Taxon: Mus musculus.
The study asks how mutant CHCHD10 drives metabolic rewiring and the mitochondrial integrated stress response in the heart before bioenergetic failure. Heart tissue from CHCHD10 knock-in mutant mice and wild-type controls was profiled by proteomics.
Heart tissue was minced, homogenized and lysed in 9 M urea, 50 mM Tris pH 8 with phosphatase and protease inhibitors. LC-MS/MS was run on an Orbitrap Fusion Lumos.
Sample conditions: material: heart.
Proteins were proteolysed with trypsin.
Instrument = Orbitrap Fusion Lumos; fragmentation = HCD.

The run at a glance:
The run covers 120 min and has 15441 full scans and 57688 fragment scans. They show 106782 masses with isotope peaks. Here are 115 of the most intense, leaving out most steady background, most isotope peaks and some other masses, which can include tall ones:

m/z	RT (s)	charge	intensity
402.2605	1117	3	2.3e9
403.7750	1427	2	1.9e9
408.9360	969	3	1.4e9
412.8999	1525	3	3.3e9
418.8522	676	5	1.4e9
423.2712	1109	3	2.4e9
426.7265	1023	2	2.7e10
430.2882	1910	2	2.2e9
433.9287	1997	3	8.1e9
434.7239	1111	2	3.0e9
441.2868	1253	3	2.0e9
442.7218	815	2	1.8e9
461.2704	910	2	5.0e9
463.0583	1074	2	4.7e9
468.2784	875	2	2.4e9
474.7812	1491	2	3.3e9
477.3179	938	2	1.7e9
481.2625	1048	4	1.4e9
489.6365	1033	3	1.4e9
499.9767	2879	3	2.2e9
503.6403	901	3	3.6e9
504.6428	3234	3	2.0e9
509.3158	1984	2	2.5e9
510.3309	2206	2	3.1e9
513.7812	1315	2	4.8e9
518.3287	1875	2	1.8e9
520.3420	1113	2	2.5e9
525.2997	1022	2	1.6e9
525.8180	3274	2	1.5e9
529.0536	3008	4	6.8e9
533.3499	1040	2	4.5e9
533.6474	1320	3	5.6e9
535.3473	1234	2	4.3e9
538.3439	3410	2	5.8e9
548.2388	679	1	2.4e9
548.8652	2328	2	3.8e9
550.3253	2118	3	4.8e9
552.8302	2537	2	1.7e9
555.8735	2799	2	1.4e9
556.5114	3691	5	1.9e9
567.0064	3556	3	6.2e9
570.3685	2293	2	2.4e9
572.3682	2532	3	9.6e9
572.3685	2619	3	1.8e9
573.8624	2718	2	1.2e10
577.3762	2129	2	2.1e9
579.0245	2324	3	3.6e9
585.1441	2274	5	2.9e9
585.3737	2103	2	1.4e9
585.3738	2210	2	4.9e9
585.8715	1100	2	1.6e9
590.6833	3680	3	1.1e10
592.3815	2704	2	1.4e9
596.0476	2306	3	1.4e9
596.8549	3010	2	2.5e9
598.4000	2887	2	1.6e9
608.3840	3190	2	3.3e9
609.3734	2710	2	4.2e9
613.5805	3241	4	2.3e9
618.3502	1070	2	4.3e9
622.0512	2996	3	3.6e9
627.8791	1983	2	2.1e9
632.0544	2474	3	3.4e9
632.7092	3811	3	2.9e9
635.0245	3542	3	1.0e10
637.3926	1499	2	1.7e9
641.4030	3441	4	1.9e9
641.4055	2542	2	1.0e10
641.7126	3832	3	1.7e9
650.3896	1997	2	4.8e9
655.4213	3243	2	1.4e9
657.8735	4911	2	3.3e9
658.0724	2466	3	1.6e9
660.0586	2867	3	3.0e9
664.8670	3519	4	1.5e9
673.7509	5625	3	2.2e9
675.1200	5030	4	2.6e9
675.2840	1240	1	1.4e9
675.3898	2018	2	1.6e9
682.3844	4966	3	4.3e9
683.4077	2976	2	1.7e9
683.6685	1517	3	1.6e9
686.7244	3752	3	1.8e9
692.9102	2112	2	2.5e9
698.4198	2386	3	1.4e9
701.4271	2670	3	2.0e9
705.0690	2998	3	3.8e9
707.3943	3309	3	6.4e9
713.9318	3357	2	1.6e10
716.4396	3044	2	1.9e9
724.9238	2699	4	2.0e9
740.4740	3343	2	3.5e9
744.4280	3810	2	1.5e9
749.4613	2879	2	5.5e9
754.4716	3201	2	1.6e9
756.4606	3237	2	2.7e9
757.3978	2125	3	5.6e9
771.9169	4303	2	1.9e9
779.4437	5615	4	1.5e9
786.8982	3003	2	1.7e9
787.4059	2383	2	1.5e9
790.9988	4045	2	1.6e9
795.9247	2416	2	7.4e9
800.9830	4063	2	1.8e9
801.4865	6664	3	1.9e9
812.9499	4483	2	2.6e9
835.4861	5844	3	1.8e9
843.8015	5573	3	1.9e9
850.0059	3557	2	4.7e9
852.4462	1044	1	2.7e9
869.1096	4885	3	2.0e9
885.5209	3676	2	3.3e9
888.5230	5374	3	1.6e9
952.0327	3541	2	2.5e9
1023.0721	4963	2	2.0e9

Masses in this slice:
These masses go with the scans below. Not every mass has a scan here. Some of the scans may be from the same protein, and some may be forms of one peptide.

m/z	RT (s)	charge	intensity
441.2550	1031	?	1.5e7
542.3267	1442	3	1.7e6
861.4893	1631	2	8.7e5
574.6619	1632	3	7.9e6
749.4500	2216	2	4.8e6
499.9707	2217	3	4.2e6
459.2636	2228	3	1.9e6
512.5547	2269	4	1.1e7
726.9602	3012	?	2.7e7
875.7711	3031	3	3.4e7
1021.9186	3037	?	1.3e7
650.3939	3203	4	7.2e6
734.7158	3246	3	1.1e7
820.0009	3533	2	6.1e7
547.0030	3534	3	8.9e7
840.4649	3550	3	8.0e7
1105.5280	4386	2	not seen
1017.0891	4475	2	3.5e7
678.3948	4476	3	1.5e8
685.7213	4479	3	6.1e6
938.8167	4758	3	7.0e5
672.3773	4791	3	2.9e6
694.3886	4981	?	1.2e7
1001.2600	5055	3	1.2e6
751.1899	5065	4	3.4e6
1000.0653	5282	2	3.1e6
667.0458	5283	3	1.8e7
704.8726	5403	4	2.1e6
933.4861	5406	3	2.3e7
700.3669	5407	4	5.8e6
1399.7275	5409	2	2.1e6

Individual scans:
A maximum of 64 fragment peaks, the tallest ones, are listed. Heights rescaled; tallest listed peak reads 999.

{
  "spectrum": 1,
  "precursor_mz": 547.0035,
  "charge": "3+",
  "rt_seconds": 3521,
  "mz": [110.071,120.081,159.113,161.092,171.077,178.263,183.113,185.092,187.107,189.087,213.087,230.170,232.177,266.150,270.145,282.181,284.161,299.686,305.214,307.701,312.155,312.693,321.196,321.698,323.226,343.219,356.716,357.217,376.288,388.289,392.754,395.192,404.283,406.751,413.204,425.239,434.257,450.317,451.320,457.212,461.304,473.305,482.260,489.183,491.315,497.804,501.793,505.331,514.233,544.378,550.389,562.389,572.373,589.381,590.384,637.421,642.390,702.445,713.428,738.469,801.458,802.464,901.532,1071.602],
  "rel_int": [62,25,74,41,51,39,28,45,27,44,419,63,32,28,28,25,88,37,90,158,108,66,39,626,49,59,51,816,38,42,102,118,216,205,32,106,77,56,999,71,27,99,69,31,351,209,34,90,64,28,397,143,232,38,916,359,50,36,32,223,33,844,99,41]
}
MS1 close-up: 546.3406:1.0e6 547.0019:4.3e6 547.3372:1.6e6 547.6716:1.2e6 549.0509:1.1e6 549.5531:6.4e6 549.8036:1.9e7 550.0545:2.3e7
Assigned peaks: y1 (451.320), y2 (550.389), y3 (637.421), y4 (738.469), b1 (404.283), b2 (491.315), b3 (590.384), b5 (802.464), b6 (901.532), b2-18 (473.305), b3-18 (572.373), b8-18 (1071.602), a1 (376.288), a3 (562.389), internal-SV-28 (159.113), internal-TS-28 (161.092), internal-TS-18 (171.077), internal-PD-28 (185.092), internal-SV (187.107), internal-TS (189.087), internal-PD (213.087), internal-SVP-18 (266.150), internal-SVP (284.161), internal-VPD (312.155), internal-PDVT (413.204), whole tag (305.214)
Best candidate: [TMTpro]-VSVPDVTSVK[TMTpro] (0.99)

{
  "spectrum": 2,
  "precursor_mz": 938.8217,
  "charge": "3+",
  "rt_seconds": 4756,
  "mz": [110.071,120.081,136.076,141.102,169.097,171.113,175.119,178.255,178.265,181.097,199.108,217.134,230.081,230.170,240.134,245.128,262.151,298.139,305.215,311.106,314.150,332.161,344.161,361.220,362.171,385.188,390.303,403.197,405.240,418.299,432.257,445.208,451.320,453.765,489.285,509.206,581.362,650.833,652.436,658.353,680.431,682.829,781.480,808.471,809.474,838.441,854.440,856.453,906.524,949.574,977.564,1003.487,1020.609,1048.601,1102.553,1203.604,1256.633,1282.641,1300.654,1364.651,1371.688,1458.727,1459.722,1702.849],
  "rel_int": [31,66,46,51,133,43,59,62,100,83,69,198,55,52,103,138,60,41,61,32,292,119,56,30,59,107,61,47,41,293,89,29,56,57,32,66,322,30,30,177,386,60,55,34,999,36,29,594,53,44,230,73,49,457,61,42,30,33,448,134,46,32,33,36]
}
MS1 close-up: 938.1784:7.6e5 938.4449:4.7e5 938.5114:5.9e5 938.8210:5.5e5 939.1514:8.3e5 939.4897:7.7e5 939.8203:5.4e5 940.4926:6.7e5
Assigned peaks: y1 (175.119), y2 (262.151), y3 (361.220), y4 (432.257), y6 (658.353), y8 (856.453), y9 (1003.487), y12 (1364.651), y12^2 (682.829), b1 (418.299), b2 (581.362), b3 (680.431), b4 (809.474), b5 (906.524), b6 (977.564), b7 (1048.601), y8-18 (838.441), y10-64 (1102.553), y11-64 (1203.604), y12-64 (1300.654), y12-64^2 (650.833), y13-64 (1371.688), y14-64 (1458.727), y16-64 (1702.849), a1 (390.303), a3 (652.436), a4 (781.480), a6 (949.574), a7 (1020.609), internal-PA-28 (141.102), internal-PA (169.097), internal-AV (171.113), internal-PT-18 (181.097), internal-PT (199.108), internal-PF-28 (217.134), internal-PAA (240.134), internal-PF (245.128), internal-EPA (298.139), internal-YM[Oxidation] (311.106), internal-PFS-18 (314.150), internal-PFS (332.161), internal-PTY-18 (344.161), internal-PTY (362.171), internal-APFS (403.197), internal-PTYM[Oxidation] (509.206), immonium F (120.081), immonium Y (136.076), whole tag (305.215), y14-64 iso1 (1459.722)
Best candidate: [TMTpro]-LYVEPAAPFSAPTYM[Oxidation]PTPEAVSR (0.99)

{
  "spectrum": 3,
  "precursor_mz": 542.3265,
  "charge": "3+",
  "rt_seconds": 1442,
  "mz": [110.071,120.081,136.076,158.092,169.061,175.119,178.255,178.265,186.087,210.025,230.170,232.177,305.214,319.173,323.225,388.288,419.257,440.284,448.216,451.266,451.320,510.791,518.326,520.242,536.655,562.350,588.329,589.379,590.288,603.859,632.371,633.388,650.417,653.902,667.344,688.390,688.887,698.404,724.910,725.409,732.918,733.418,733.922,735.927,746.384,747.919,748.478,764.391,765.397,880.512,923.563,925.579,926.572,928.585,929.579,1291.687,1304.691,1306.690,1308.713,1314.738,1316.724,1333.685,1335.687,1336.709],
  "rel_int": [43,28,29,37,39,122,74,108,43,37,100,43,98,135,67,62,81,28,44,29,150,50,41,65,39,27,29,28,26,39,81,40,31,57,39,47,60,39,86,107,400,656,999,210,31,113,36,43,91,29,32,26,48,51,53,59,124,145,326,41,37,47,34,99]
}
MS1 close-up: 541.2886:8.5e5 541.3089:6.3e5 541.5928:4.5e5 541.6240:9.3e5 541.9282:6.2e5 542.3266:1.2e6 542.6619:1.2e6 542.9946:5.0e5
Assigned peaks: y1 (175.119), y3 (319.173), y4 (448.216), y5 (880.512), y8^2 (603.859), b1 (419.257), b2 (518.326), b3 (632.371), b5^2 (589.379), b6^2 (653.902), y1-17 (158.092), precursor-17^3 (536.655), whole tag (305.214)
Best candidate: [TMTpro]-NVNIK[TMTpro]EGSR (0.90)

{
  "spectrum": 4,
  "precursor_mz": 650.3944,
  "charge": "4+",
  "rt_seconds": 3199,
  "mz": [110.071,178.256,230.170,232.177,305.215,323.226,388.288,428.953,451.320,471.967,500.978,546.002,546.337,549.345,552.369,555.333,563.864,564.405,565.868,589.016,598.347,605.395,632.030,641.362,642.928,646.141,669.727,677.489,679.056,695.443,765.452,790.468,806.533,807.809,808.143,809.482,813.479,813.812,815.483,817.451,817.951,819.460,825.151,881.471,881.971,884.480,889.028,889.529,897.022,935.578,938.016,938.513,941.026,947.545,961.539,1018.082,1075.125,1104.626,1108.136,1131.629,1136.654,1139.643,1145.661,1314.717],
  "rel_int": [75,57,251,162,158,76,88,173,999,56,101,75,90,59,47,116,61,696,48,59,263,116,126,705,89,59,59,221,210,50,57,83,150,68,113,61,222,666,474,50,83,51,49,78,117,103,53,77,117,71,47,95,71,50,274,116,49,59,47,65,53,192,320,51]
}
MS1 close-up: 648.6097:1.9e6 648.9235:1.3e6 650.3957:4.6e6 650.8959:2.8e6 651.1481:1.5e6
Assigned peaks: y1 (451.320), y2 (564.405), y3 (677.489), y4 (806.533), y5 (935.578), y8 (1314.717), b3^2 (642.928), b3^3 (428.953), b4^3 (471.967), b5^3 (500.978), b6^3 (555.333), b7^2 (897.022), b7^3 (598.347), b8^2 (961.539), b8^3 (641.362), b9^2 (1018.082), b9^3 (679.056), precursor-17^4 (646.141), whole tag (305.215)
Best candidate: [TMTpro]-K[TMTpro]K[TMTpro]DESYEELLK[TMTpro] (0.99)

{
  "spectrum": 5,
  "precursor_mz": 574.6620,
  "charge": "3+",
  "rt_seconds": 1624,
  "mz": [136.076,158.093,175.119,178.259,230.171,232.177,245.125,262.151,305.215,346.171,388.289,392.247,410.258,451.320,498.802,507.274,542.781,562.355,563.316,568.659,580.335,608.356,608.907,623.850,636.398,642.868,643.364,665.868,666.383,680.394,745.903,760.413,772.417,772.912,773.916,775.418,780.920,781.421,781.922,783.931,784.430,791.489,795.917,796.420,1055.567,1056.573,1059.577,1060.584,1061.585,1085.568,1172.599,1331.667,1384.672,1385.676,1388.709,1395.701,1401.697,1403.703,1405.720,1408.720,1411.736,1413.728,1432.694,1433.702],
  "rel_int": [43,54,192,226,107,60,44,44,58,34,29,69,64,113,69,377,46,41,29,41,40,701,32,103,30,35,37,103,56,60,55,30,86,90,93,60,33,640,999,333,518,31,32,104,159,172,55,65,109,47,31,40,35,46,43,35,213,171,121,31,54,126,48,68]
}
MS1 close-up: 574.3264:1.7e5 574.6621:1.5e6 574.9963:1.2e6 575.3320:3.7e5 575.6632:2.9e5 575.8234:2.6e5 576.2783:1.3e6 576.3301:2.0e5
Assigned peaks: y1 (175.119), y2 (262.151), y5 (563.316), y8^2 (608.356), y9^2 (665.868), b1 (392.247), b2 (507.274), b4^2 (498.802), b5^2 (580.335), b6^2 (623.850), b7^2 (680.394), y1-17 (158.093), y2-17 (245.125), y3-17 (346.171), precursor-18^3 (568.659), immonium Y (136.076), whole tag (305.215)
Best candidate: [TMTpro]-SN[Deamidated]GK[TMTpro]YSITSR (0.99)

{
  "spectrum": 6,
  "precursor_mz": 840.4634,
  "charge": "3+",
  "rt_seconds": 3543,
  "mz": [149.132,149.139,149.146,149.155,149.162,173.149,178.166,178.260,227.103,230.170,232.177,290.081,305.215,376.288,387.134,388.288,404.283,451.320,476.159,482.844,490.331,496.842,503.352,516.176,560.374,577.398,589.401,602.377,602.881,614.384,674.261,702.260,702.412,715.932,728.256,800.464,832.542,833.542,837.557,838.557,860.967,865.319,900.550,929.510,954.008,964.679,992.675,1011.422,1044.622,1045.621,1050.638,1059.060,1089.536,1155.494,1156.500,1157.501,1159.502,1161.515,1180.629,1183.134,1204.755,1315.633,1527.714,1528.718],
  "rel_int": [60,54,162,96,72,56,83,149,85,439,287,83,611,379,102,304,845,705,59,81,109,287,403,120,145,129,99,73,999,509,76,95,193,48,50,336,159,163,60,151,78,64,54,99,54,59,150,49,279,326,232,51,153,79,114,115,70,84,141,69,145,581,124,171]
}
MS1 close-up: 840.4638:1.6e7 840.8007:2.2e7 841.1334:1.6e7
Assigned peaks: y1 (451.320), y2 (614.384), y3 (800.464), y4 (929.510), y5 (1089.536), y7 (1315.633), y9 (1527.714), b1 (404.283), b2 (503.352), b3 (560.374), b4 (992.675), b4^2 (496.842), b6 (1204.755), b6^2 (602.881), b8^2 (715.932), a1 (376.288), a4 (964.679), internal-PE (227.103), internal-EC[Carbamidomethyl] (290.081), internal-PEC[Carbamidomethyl] (387.134), internal-C[Carbamidomethyl]EW (476.159), internal-GK[TMTpro] (490.331), internal-PEC[Carbamidomethyl]E (516.176), internal-VGK[TMTpro] (589.401), internal-PEC[Carbamidomethyl]EW (702.260), internal-GK[TMTpro]PD (702.412), internal-PDPEC[Carbamidomethyl]E (728.256), internal-PEC[Carbamidomethyl]EWY (865.319), whole tag (305.215), y9 iso1 (1528.718)
Best candidate: [TMTpro]-VVGK[TMTpro]PDPEC[Carbamidomethyl]EWYK[TMTpro] (0.99)

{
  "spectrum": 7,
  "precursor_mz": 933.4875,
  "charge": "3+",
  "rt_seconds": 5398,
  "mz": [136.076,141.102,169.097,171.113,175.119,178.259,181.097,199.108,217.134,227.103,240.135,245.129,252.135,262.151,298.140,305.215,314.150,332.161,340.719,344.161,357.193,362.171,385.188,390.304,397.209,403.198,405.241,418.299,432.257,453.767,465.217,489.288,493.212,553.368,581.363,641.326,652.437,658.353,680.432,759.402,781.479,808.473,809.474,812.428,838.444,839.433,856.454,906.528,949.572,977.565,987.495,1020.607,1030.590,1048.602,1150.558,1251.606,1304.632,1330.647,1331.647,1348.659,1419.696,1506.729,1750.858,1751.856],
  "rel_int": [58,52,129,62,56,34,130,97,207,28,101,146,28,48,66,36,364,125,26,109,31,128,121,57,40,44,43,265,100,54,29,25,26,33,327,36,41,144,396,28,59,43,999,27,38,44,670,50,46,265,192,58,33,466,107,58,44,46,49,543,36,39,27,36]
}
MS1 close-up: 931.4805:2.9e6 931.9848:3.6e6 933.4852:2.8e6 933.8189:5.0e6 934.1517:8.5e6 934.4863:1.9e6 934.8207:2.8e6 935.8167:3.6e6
Against scan 2, the neutral mass is about 16.00 Da lighter. Recurring here: that scan's b5, b6, b7, y1, y2, y4, y6 and y8. Shifted by that mass: scan 2's y9 to 987.495, y12 to 1348.659.
Assigned peaks: y1 (175.119), y2 (262.151), y4 (432.257), y6 (658.353), y7 (759.402), y8 (856.454), y9 (987.495), y10 (1150.558), y11 (1251.606), y12 (1348.659), y13 (1419.696), y14 (1506.729), y16 (1750.858), b1 (418.299), b2 (581.363), b3 (680.432), b4 (809.474), b5 (906.528), b6 (977.565), b7 (1048.602), y6-17 (641.326), y8-18 (838.444), y8-17 (839.433), y12-18 (1330.647), b7-18 (1030.590), a1 (390.304), a2 (553.368), a3 (652.437), a4 (781.479), a6 (949.572), a7 (1020.607), internal-PA-28 (141.102), internal-PA (169.097), internal-AV (171.113), internal-PT-18 (181.097), internal-PT (199.108), internal-PF-28 (217.134), internal-EP (227.103), internal-PAA (240.135), internal-PF (245.129), internal-EPA (298.140), internal-PFS-18 (314.150), internal-PFS (332.161), internal-PTY-18 (344.161), internal-PTY (362.171), internal-VEPA (397.209), internal-APFS (403.198), internal-PTYM (493.212), immonium Y (136.076), whole tag (305.215), y12-18 iso1 (1331.647), y16 iso1 (1751.856)
Best candidate: [TMTpro]-LYVEPAAPFSAPTYMPTPEAVSR (0.99)

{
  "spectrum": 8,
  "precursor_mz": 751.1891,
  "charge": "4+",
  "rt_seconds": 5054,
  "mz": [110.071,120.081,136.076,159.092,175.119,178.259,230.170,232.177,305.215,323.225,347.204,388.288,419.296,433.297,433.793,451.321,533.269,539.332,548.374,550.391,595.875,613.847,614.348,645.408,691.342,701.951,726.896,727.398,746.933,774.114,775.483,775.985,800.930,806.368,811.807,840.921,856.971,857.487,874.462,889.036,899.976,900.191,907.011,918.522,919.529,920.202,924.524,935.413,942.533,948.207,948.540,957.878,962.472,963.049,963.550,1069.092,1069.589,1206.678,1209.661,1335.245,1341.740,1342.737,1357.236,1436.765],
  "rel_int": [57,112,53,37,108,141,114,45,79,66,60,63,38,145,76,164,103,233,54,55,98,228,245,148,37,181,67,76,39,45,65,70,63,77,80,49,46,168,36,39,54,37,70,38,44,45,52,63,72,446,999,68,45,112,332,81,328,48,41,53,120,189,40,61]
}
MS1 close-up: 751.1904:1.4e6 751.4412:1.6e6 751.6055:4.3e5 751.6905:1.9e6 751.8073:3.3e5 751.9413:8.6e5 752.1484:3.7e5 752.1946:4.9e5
Assigned peaks: y1 (175.119), y3 (347.204), y5 (533.269), y8 (874.462), y11^2 (613.847), y13^2 (726.896), y15^2 (856.971), y17^2 (963.049), y19^2 (1069.092), b4^2 (539.332), b5^2 (595.875), b6^2 (645.408), b7^2 (701.951), b8^2 (775.483), b19^3 (919.529), y11-17 (1209.661), precursor-17^4 (746.933), immonium F (120.081), whole tag (305.215), y11^2 iso1 (614.348), y13^2 iso1 (727.398), b8^2 iso1 (775.985)
Best candidate: [TMTpro]-QK[TMTpro]PDIVLFPEPVRVLEGETAR (0.99)

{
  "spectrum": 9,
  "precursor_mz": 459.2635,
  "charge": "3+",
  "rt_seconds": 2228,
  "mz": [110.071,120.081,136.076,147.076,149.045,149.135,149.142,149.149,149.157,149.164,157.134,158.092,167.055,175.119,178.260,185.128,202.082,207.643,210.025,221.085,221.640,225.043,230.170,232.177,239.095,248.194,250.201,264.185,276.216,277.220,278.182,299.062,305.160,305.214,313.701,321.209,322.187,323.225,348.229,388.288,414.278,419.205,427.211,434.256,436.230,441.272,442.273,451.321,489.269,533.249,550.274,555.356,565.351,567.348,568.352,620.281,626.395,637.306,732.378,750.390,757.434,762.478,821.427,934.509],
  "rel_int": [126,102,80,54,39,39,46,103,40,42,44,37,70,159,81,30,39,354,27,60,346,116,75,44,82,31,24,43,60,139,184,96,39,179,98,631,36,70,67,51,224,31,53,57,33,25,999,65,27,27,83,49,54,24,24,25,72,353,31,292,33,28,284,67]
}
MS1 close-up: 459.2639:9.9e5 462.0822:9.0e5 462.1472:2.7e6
Assigned peaks: y1 (175.119), y2 (322.187), y3 (436.230), y4 (550.274), y5 (637.306), y6 (750.390), y7 (821.427), y8 (934.509), b1 (442.273), b1^2 (221.640), b2 (555.356), b2^2 (278.182), b3 (626.395), b3^2 (313.701), y1-17 (158.092), y2-17 (305.160), y3-17 (419.205), y4-17 (533.249), y5-17 (620.281), y6-18 (732.378), a1 (414.278), internal-LA-28 (157.134), internal-LA (185.128), internal-SN (202.082), immonium H (110.071), immonium F (120.081), whole tag (305.214)
Best candidate: [TMTpro]-HLALSNNFR (0.99)

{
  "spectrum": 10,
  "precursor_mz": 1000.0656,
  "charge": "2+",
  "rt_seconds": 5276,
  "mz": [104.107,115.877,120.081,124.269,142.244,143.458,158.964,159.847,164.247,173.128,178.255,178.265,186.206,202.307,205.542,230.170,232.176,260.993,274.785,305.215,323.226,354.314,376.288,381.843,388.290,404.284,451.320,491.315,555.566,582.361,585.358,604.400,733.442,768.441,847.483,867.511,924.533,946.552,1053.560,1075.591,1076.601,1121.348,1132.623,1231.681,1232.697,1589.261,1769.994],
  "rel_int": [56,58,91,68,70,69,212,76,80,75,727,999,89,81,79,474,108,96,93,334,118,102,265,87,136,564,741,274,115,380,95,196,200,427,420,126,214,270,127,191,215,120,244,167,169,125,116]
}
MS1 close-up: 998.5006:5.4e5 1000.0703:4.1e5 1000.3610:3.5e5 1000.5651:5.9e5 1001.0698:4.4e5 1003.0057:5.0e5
Assigned peaks: y1 (451.320), y2 (582.361), y3 (768.441), y4 (867.511), y5 (924.533), y6 (1053.560), b1 (404.284), b2 (491.315), b3 (604.400), b4 (733.442), b5 (847.483), b6 (946.552), b7 (1075.591), b8 (1132.623), b9 (1231.681), a1 (376.288), whole tag (305.215), b7 iso1 (1076.601)
Best candidate: [TMTpro]-VSLENVEGVWMK[TMTpro] (0.99)

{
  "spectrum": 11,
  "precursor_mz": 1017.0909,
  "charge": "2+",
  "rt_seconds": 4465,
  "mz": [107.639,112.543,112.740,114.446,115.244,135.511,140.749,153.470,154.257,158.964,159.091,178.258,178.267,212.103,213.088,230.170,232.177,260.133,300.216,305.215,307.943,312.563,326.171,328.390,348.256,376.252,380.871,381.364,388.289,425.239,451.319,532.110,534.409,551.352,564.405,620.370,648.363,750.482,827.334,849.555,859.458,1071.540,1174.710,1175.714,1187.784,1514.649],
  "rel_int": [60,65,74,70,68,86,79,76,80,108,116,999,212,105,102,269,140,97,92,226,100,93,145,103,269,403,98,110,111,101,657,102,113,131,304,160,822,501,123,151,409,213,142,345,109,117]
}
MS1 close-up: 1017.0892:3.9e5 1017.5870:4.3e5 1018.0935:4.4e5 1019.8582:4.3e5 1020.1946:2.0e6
Assigned peaks: y1 (451.319), y2 (564.405), y3 (750.482), y4 (849.555), y7 (1174.710), b1 (376.252), b4 (648.363), b6 (859.458), b8 (1071.540), a1 (348.256), a4 (620.370), internal-NP (212.103), internal-PD (213.088), internal-PDI (326.171), internal-PDIV (425.239), immonium W (159.091), whole tag (305.215)
Best candidate: [TMTpro]-ATGNPNPDIVWLK[TMTpro] (0.99)

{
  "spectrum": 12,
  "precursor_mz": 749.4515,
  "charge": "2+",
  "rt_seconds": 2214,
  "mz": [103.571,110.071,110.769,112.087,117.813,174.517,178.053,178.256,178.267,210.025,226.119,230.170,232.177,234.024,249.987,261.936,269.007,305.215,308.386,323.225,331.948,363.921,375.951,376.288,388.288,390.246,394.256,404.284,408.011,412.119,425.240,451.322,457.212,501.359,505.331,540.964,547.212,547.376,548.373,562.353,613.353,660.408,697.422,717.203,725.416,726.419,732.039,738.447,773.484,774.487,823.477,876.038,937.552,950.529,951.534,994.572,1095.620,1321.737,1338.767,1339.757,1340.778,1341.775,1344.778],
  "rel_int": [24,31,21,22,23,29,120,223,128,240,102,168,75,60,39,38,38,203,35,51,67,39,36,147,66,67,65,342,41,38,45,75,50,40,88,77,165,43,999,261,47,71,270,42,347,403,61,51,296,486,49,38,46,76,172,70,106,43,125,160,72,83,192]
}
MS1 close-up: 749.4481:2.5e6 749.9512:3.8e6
Assigned peaks: y1 (451.322), y2 (548.373), y4 (773.484), b1 (404.284), b2 (505.331), b3 (562.353), b4 (725.416), b6 (950.529), a1 (376.288), a4 (697.422), whole tag (305.215)
Best candidate: [TMTpro]-VTGYPQPK[TMTpro] (0.99)

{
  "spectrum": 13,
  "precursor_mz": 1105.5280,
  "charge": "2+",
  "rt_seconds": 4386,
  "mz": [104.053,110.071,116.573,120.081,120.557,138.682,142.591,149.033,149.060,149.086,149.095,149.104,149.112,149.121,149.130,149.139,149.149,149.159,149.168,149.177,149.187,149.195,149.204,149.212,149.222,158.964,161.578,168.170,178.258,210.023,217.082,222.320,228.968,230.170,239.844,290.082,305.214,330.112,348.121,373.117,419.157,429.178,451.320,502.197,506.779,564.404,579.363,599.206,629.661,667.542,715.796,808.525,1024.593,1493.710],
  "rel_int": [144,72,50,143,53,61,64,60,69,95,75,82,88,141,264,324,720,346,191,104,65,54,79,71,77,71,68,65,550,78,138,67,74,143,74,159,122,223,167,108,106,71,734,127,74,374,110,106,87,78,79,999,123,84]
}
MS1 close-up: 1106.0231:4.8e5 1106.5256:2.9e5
Assigned peaks: y1 (451.320), y2 (564.404), y4 (808.525), y6 (1024.593), b2 (217.082), b3 (348.121), b4 (419.157), b3-18 (330.112), b5-18 (502.197), immonium M (104.053), immonium F (120.081), whole tag (305.214)
Best candidate: DTMATFEC[Carbamidomethyl]ETSEPFIK[TMTpro] (0.85)

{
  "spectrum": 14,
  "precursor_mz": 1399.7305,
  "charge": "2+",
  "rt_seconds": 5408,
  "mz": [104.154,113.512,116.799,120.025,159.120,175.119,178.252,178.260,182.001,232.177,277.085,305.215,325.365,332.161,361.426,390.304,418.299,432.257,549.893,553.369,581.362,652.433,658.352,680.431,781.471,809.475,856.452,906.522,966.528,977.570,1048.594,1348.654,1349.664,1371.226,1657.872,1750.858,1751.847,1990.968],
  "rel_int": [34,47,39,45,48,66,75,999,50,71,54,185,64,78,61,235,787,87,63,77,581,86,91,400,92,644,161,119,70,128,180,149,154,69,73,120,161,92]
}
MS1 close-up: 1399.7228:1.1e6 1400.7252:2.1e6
The same neutral mass as scan 7, at another charge and at about the same time. Shared peaks include scan 7's b6, b7, y1, y4, y6, y8, y12 and y16.
Assigned peaks: y1 (175.119), y4 (432.257), y6 (658.352), y8 (856.452), y12 (1348.654), y16 (1750.858), b1 (418.299), b2 (581.362), b3 (680.431), b4 (809.475), b5 (906.522), b6 (977.570), b7 (1048.594), a1 (390.304), a2 (553.369), a3 (652.433), internal-PFS (332.161), whole tag (305.215), y12 iso1 (1349.664), y16 iso1 (1751.847)
Best candidate: [TMTpro]-LYVEPAAPFSAPTYMPTPEAVSR (0.99)

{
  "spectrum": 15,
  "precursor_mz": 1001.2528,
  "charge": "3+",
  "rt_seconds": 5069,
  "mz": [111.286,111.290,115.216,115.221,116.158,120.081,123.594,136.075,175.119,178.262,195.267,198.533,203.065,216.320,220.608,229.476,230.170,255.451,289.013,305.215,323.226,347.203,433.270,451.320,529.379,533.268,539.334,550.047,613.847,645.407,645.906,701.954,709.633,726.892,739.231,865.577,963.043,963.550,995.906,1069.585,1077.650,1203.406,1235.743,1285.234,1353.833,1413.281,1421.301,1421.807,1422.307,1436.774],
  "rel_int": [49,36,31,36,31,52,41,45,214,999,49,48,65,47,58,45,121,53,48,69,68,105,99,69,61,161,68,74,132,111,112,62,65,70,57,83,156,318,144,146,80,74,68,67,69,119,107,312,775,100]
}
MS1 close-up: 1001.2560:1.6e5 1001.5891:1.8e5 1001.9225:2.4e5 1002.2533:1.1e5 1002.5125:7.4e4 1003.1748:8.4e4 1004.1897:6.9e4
Same neutral mass as scan 8, in a different charge state and at about the same time. The peaks in common include that scan's b6^2, b7^2, y1, y3, y5, y11^2, y13^2 and y17^2.
Assigned peaks: y1 (175.119), y3 (347.203), y5 (533.268), y11^2 (613.847), y13^2 (726.892), y17^2 (963.043), y20^2 (1285.234), b1 (433.270), b2 (865.577), b4 (1077.650), b4^2 (539.334), b6^2 (645.407), b7^2 (701.954), immonium F (120.081), whole tag (305.215), b6^2 iso1 (645.906), y17^2 iso1 (963.550)
Best candidate: [TMTpro]-QK[TMTpro]PDIVLFPEPVRVLEGETAR (0.99)

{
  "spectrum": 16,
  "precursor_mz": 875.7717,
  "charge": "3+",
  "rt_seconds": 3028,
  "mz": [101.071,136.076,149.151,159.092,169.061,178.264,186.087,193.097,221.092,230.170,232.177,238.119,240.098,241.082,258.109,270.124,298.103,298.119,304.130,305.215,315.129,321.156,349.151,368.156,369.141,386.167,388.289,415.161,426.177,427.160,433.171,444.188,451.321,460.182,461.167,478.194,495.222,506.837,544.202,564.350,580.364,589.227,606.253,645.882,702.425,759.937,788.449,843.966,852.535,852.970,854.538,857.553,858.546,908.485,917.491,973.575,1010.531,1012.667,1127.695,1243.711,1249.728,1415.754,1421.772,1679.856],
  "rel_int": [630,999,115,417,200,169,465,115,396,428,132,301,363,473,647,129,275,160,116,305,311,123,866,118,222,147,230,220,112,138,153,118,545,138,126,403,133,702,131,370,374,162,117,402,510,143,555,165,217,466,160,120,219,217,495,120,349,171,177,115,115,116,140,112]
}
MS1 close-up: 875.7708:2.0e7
Assigned peaks: y1 (451.321), y2 (580.364), y3 (1012.667), y3^2 (506.837), y4 (1127.695), y4^2 (564.350), y5^2 (645.882), y6^2 (702.425), y7^2 (759.937), y8^2 (788.449), y9^2 (852.970), y10^2 (917.491), y11^2 (1010.531), b2 (221.092), b3 (349.151), b4 (478.194), b5 (606.253), y9-18^2 (843.966), y10-18^2 (908.485), b4-18 (460.182), b4-17 (461.167), b5-17 (589.227), a2 (193.097), a3 (321.156), internal-GQ (186.087), internal-QE-18 (240.098), internal-QE (258.109), internal-GQE (315.129), internal-QEQ-18 (368.156), internal-QEQ (386.167), internal-EQW-18 (426.177), internal-EQW (444.188), immonium Q (101.071), immonium Y (136.076), immonium W (159.092), whole tag (305.215)
Best candidate: YGQEQWEEGDLYDK[TMTpro]EK[TMTpro] (0.99)

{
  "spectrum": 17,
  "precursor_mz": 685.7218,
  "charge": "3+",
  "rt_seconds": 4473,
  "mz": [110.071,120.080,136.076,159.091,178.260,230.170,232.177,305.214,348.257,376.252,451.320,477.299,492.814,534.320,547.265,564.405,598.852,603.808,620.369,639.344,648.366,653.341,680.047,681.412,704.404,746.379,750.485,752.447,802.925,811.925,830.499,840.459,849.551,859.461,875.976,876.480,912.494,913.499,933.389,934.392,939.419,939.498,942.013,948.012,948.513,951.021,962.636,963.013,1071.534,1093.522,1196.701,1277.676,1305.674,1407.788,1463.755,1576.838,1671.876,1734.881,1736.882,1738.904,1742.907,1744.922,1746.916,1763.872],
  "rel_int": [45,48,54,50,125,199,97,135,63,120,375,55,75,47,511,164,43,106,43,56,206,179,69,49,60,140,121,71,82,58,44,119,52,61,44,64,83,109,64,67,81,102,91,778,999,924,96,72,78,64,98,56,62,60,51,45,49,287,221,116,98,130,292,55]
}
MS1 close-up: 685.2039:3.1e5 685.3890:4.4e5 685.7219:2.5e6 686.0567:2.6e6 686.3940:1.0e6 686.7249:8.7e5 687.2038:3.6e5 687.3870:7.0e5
Against scan 11, this peptide measures about 21.98 Da heavier. Shared peaks include that scan's b1, b4, b6, y1, y2, y3 and y4. Moved by the same mass: that scan's b8 to 1093.522, y7 to 1196.701.
Assigned peaks: y1 (451.320), y2 (564.405), y3 (750.485), y4 (849.551), y5 (962.636), y7 (1196.701), y7^2 (598.852), y9 (1407.788), y9^2 (704.404), y12^2 (840.459), b1 (376.252), b2 (477.299), b3 (534.320), b4 (648.366), b6 (859.461), b8 (1093.522), b10 (1305.674), a1 (348.257), a4 (620.369), a10 (1277.676), precursor-17^3 (680.047), immonium W (159.091), whole tag (305.214)
Best candidate: [TMTpro]-ATGNPNPDIVWLK[TMTpro], carrying a sodium ion in place of a proton (+21.982 Da) at an undetermined site (0.90)

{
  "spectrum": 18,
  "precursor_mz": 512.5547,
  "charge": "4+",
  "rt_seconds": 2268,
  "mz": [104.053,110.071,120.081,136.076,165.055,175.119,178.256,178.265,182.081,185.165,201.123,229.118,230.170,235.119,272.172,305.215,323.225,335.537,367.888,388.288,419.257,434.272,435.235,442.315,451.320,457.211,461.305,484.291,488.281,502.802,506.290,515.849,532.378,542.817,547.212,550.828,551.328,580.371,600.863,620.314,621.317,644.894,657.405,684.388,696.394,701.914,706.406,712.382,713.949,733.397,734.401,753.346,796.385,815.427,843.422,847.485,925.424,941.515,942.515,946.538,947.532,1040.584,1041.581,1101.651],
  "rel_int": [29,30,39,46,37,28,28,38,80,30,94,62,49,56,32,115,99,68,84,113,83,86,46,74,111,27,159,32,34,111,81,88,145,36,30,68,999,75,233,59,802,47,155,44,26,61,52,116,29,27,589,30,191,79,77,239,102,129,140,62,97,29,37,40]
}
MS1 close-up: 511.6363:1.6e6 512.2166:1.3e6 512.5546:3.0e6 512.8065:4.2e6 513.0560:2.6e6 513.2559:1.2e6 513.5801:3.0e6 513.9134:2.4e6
Assigned peaks: y1 (175.119), y2 (272.172), y3 (435.235), y4^2 (434.272), y5^2 (502.802), y5^3 (335.537), y6 (1101.651), y6^2 (551.328), y6^3 (367.888), y7^2 (600.863), y8^2 (657.405), y9^2 (713.949), b1 (419.257), b2 (506.290), b3 (621.317), b4 (734.401), b5 (847.485), y6-17^2 (542.817), b2-18 (488.281), a4 (706.406), internal-DI-28 (201.123), internal-DI (229.118), internal-PH (235.119), immonium H (110.071), immonium Y (136.076), whole tag (305.215)
Best candidate: [TMTpro]-NSDIIVPHK[TMTpro]YPR (0.99)

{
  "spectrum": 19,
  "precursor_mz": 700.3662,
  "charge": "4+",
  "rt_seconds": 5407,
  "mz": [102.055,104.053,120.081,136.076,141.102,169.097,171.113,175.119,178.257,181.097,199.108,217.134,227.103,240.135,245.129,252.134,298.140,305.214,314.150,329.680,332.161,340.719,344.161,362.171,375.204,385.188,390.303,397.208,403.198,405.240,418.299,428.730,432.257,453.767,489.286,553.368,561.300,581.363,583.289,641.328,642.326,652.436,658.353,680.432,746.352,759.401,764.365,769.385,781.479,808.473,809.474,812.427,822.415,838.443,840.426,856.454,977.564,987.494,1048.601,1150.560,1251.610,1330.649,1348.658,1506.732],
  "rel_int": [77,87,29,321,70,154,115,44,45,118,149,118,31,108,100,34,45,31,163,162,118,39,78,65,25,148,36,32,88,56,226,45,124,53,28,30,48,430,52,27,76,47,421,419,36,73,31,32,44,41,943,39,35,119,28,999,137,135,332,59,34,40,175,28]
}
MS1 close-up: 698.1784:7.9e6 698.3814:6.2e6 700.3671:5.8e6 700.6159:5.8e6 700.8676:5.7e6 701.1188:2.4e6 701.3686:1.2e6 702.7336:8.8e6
Same neutral mass as scan 7, at another charge and at about the same time. The peaks in common include that scan's y6, y7, y8, y9, y10, y11, y12 and y14.
Assigned peaks: y1 (175.119), y4 (432.257), y5 (561.300), y6 (658.353), y6^2 (329.680), y7 (759.401), y8 (856.454), y8^2 (428.730), y9 (987.494), y10 (1150.560), y11 (1251.610), y12 (1348.658), y14 (1506.732), b1 (418.299), b2 (581.363), b3 (680.432), b4 (809.474), b6 (977.564), b7 (1048.601), y6-17 (641.328), y8-18 (838.443), y12-18 (1330.649), a1 (390.303), a2 (553.368), a3 (652.436), a4 (781.479), internal-PA-28 (141.102), internal-PA (169.097), internal-AV (171.113), internal-PT-18 (181.097), internal-PT (199.108), internal-PF-28 (217.134), internal-EP (227.103), internal-PAA (240.135), internal-PF (245.129), internal-EPA (298.140), internal-PFS-18 (314.150), internal-PFS (332.161), internal-PTY-18 (344.161), internal-PTY (362.171), internal-VEPA (397.208), internal-APFS (403.198), immonium E (102.055), immonium M (104.053), immonium F (120.081), immonium Y (136.076), whole tag (305.214)
Best candidate: [TMTpro]-LYVEPAAPFSAPTYMPTPEAVSR (0.99)

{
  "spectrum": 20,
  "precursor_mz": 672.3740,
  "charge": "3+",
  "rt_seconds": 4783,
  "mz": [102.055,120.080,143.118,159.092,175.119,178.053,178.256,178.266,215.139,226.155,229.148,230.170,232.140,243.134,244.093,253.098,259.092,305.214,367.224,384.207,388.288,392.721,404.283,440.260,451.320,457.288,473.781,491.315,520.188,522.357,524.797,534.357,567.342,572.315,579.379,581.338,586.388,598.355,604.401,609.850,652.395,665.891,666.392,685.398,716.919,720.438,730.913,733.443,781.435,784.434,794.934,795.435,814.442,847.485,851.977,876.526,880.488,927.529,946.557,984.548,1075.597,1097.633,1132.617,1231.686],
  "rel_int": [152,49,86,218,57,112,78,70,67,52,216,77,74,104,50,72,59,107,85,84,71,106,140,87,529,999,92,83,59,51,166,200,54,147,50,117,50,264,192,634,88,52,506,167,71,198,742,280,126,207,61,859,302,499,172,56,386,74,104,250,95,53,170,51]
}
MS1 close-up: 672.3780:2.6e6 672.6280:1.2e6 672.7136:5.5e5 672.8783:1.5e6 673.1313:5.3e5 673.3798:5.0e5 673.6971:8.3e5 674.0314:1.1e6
Compared with scan 10, the neutral mass is about 15.98 Da heavier. Recurring here: scan 10's b3, b4, b5, b6, b7, b8, b9 and y1. Moved by the same mass: that scan's y2 to 598.355, y3 to 784.434.
Assigned peaks: y1 (451.320), y2 (598.355), y3 (784.434), y3^2 (392.721), b1 (404.283), b2 (491.315), b3 (604.401), b4 (733.443), b5 (847.485), b6 (946.557), b7 (1075.597), b8 (1132.617), b9 (1231.686), y2-64 (534.357), y3-64 (720.438), y3-17^2 (384.207), y5-64 (876.526), b3-18 (586.388), immonium E (102.055), immonium W (159.092), whole tag (305.214)
Best candidate: [TMTpro]-VSLENVEGVWM[Oxidation]K[TMTpro] (0.99)

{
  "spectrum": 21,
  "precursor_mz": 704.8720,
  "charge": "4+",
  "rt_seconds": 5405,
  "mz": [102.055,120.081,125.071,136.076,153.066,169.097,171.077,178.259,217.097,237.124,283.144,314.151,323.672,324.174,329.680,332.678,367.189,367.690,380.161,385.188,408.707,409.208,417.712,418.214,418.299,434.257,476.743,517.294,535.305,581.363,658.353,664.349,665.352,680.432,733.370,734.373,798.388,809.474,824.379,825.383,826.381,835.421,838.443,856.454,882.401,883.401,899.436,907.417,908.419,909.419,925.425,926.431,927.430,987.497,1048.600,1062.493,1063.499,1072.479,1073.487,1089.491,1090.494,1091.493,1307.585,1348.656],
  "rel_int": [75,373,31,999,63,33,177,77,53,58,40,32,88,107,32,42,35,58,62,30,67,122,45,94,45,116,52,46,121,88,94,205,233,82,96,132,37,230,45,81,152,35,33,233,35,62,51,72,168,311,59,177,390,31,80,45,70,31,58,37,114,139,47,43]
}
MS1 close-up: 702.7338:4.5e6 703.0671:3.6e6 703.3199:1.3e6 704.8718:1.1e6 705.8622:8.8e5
Assigned peaks: y6 (658.353), y6^2 (329.680), y8 (856.454), y9 (987.497), y12 (1348.656), b1 (418.299), b2 (581.363), b3 (680.432), b4 (809.474), b7 (1048.600), y8-18 (838.443), immonium E (102.055), immonium F (120.081), immonium Y (136.076)
Best candidate: [TMTpro]-LYVEPAAP[Oxidation]FSAPTYMPTPEAVSR isolated at M+2 (0.45) / [TMTpro]-LYVEPAAPFSAPTYM[Oxidation]PTPEAVSR isolated at M+2 (0.10)
The doubt is over which residue is modified.

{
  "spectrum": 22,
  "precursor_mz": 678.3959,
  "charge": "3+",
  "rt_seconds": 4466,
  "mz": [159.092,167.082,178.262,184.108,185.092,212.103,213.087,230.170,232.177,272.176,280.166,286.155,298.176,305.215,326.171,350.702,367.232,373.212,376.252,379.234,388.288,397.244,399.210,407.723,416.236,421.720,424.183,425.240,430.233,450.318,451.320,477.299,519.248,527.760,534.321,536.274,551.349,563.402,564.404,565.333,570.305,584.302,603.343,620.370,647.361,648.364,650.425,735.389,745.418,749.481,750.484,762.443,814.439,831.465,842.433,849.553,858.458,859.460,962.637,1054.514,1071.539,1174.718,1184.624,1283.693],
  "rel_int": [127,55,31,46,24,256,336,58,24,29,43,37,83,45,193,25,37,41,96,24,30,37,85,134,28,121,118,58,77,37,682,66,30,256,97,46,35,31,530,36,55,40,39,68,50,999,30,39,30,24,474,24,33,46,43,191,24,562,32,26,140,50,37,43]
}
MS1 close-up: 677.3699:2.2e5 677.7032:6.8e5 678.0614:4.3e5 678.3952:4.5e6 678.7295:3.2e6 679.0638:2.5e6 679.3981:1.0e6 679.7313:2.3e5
Same neutral mass as scan 11, in a different charge state and at about the same time. The peaks in common include that scan's b4, b6, b8, y1, y2, y3, y4 and y7.
Assigned peaks: y1 (451.320), y2 (564.404), y3 (750.484), y4 (849.553), y5 (962.637), y7 (1174.718), b1 (376.252), b2 (477.299), b3 (534.321), b4 (648.364), b5 (745.418), b6 (859.460), b8 (1071.539), b9 (1184.624), b10 (1283.693), y3-17^2 (367.232), b6-17 (842.433), b8-17 (1054.514), a4 (620.370), a6 (831.465), internal-NP-28 (184.108), internal-PD-28 (185.092), internal-NP (212.103), internal-PD (213.087), internal-VW (286.155), internal-PDI (326.171), internal-PNPD (424.183), internal-PDIV (425.240), immonium W (159.092), whole tag (305.215)
Best candidate: [TMTpro]-ATGNPNPDIVWLK[TMTpro] (0.99)

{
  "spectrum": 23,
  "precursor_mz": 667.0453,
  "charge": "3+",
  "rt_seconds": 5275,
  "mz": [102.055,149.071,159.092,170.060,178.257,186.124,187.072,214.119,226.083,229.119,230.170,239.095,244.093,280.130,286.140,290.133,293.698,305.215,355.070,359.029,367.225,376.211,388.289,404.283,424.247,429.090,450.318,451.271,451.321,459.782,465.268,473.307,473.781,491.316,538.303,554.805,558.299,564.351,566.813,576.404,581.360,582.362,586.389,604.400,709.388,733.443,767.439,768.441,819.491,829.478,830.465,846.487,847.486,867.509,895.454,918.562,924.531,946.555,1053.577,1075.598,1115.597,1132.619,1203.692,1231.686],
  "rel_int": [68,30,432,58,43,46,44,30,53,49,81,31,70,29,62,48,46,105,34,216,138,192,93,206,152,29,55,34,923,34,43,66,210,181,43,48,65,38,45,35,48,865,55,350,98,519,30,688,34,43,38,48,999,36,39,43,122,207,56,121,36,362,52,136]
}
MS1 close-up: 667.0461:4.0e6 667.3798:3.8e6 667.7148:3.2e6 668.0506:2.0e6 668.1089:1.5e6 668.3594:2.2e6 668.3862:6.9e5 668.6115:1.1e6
Same neutral mass as scan 10, at another charge and at about the same time. Recurring here: that scan's b8, b9, y1, y2, y3, y4, y5 and y6.
Assigned peaks: y1 (451.321), y2 (582.362), y3 (768.441), y4 (867.509), y5 (924.531), y6 (1053.577), b1 (404.283), b2 (491.316), b3 (604.400), b4 (733.443), b5 (847.486), b6 (946.555), b7 (1075.598), b8 (1132.619), b9 (1231.686), y2-18 (564.351), y3-17^2 (376.211), b2-18 (473.307), b3-18 (586.389), b5-18 (829.478), b5-17 (830.465), b8-17 (1115.597), a3 (576.404), a5 (819.491), a6 (918.562), a9 (1203.692), internal-NV-28 (186.124), internal-EG (187.072), internal-NV (214.119), internal-EN-18 (226.083), internal-VE (229.119), internal-EN (244.093), internal-VEG (286.140), immonium E (102.055), immonium W (159.092), whole tag (305.215)
Best candidate: [TMTpro]-VSLENVEGVWMK[TMTpro] (0.99)

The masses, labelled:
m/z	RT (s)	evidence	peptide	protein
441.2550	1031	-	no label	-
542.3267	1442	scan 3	[TMTpro]-NVNIK[TMTpro]EGSR	Ttn
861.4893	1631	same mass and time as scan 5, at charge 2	[TMTpro]-SN[Deamidated]GK[TMTpro]YSITSR	Ttn
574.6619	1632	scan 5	[TMTpro]-SN[Deamidated]GK[TMTpro]YSITSR	Ttn
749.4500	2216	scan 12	[TMTpro]-VTGYPQPK[TMTpro]	Ttn
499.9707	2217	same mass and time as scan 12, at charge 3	[TMTpro]-VTGYPQPK[TMTpro]	Ttn
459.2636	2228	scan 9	[TMTpro]-HLALSNNFR	Ttn
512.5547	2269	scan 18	[TMTpro]-NSDIIVPHK[TMTpro]YPR	Ttn
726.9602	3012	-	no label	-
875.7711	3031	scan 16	YGQEQWEEGDLYDK[TMTpro]EK[TMTpro]	Ttn
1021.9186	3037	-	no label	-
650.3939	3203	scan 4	[TMTpro]-K[TMTpro]K[TMTpro]DESYEELLK[TMTpro]	Ttn
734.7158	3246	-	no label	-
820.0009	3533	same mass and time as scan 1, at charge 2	[TMTpro]-VSVPDVTSVK[TMTpro]	Ttn
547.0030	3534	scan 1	[TMTpro]-VSVPDVTSVK[TMTpro]	Ttn
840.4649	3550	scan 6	[TMTpro]-VVGK[TMTpro]PDPEC[Carbamidomethyl]EWYK[TMTpro]	Ttn
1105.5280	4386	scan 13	DTMATFEC[Carbamidomethyl]ETSEPFIK[TMTpro]	Ttn
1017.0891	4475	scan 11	[TMTpro]-ATGNPNPDIVWLK[TMTpro]	Ttn
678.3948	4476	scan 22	[TMTpro]-ATGNPNPDIVWLK[TMTpro]	Ttn
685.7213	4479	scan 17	[TMTpro]-ATGNPNPDIVWLK[TMTpro], carrying a sodium ion in place of a proton (+21.982 Da) at an undetermined site	Ttn
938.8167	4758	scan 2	[TMTpro]-LYVEPAAPFSAPTYM[Oxidation]PTPEAVSR	Ttn
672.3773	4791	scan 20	[TMTpro]-VSLENVEGVWM[Oxidation]K[TMTpro]	Ttn
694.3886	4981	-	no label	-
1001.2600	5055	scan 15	[TMTpro]-QK[TMTpro]PDIVLFPEPVRVLEGETAR	Ttn
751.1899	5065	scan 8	[TMTpro]-QK[TMTpro]PDIVLFPEPVRVLEGETAR	Ttn
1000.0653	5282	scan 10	[TMTpro]-VSLENVEGVWMK[TMTpro]	Ttn
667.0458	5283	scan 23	[TMTpro]-VSLENVEGVWMK[TMTpro]	Ttn
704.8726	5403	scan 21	[TMTpro]-LYVEPAAP[Oxidation]FSAPTYMPTPEAVSR isolated at M+2 (only a guess)	Ttn, if the peptide is right
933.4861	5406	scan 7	[TMTpro]-LYVEPAAPFSAPTYMPTPEAVSR	Ttn
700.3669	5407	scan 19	[TMTpro]-LYVEPAAPFSAPTYMPTPEAVSR	Ttn
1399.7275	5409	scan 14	[TMTpro]-LYVEPAAPFSAPTYMPTPEAVSR	Ttn

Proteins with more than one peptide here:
- Scans 1, 2, 3, 4, 5, 6, 7, 8, 9, 10, 11, 12, 13, 14, 15, 16, 17, 18, 19, 20, 22 and 23: 14 peptides of Titin (Ttn, A2ASS6). These scans cover residues 1381-1403, 1570-1578, 1585-1609, 1690-1705, 1845-1865, 1870-1877, 2028-2038, 2107-2119, 2195-2210, 2314-2323, 2385-2396, 2474-2483 and 2664-2672 of its 35213 residues. Scan 21 may belong here too.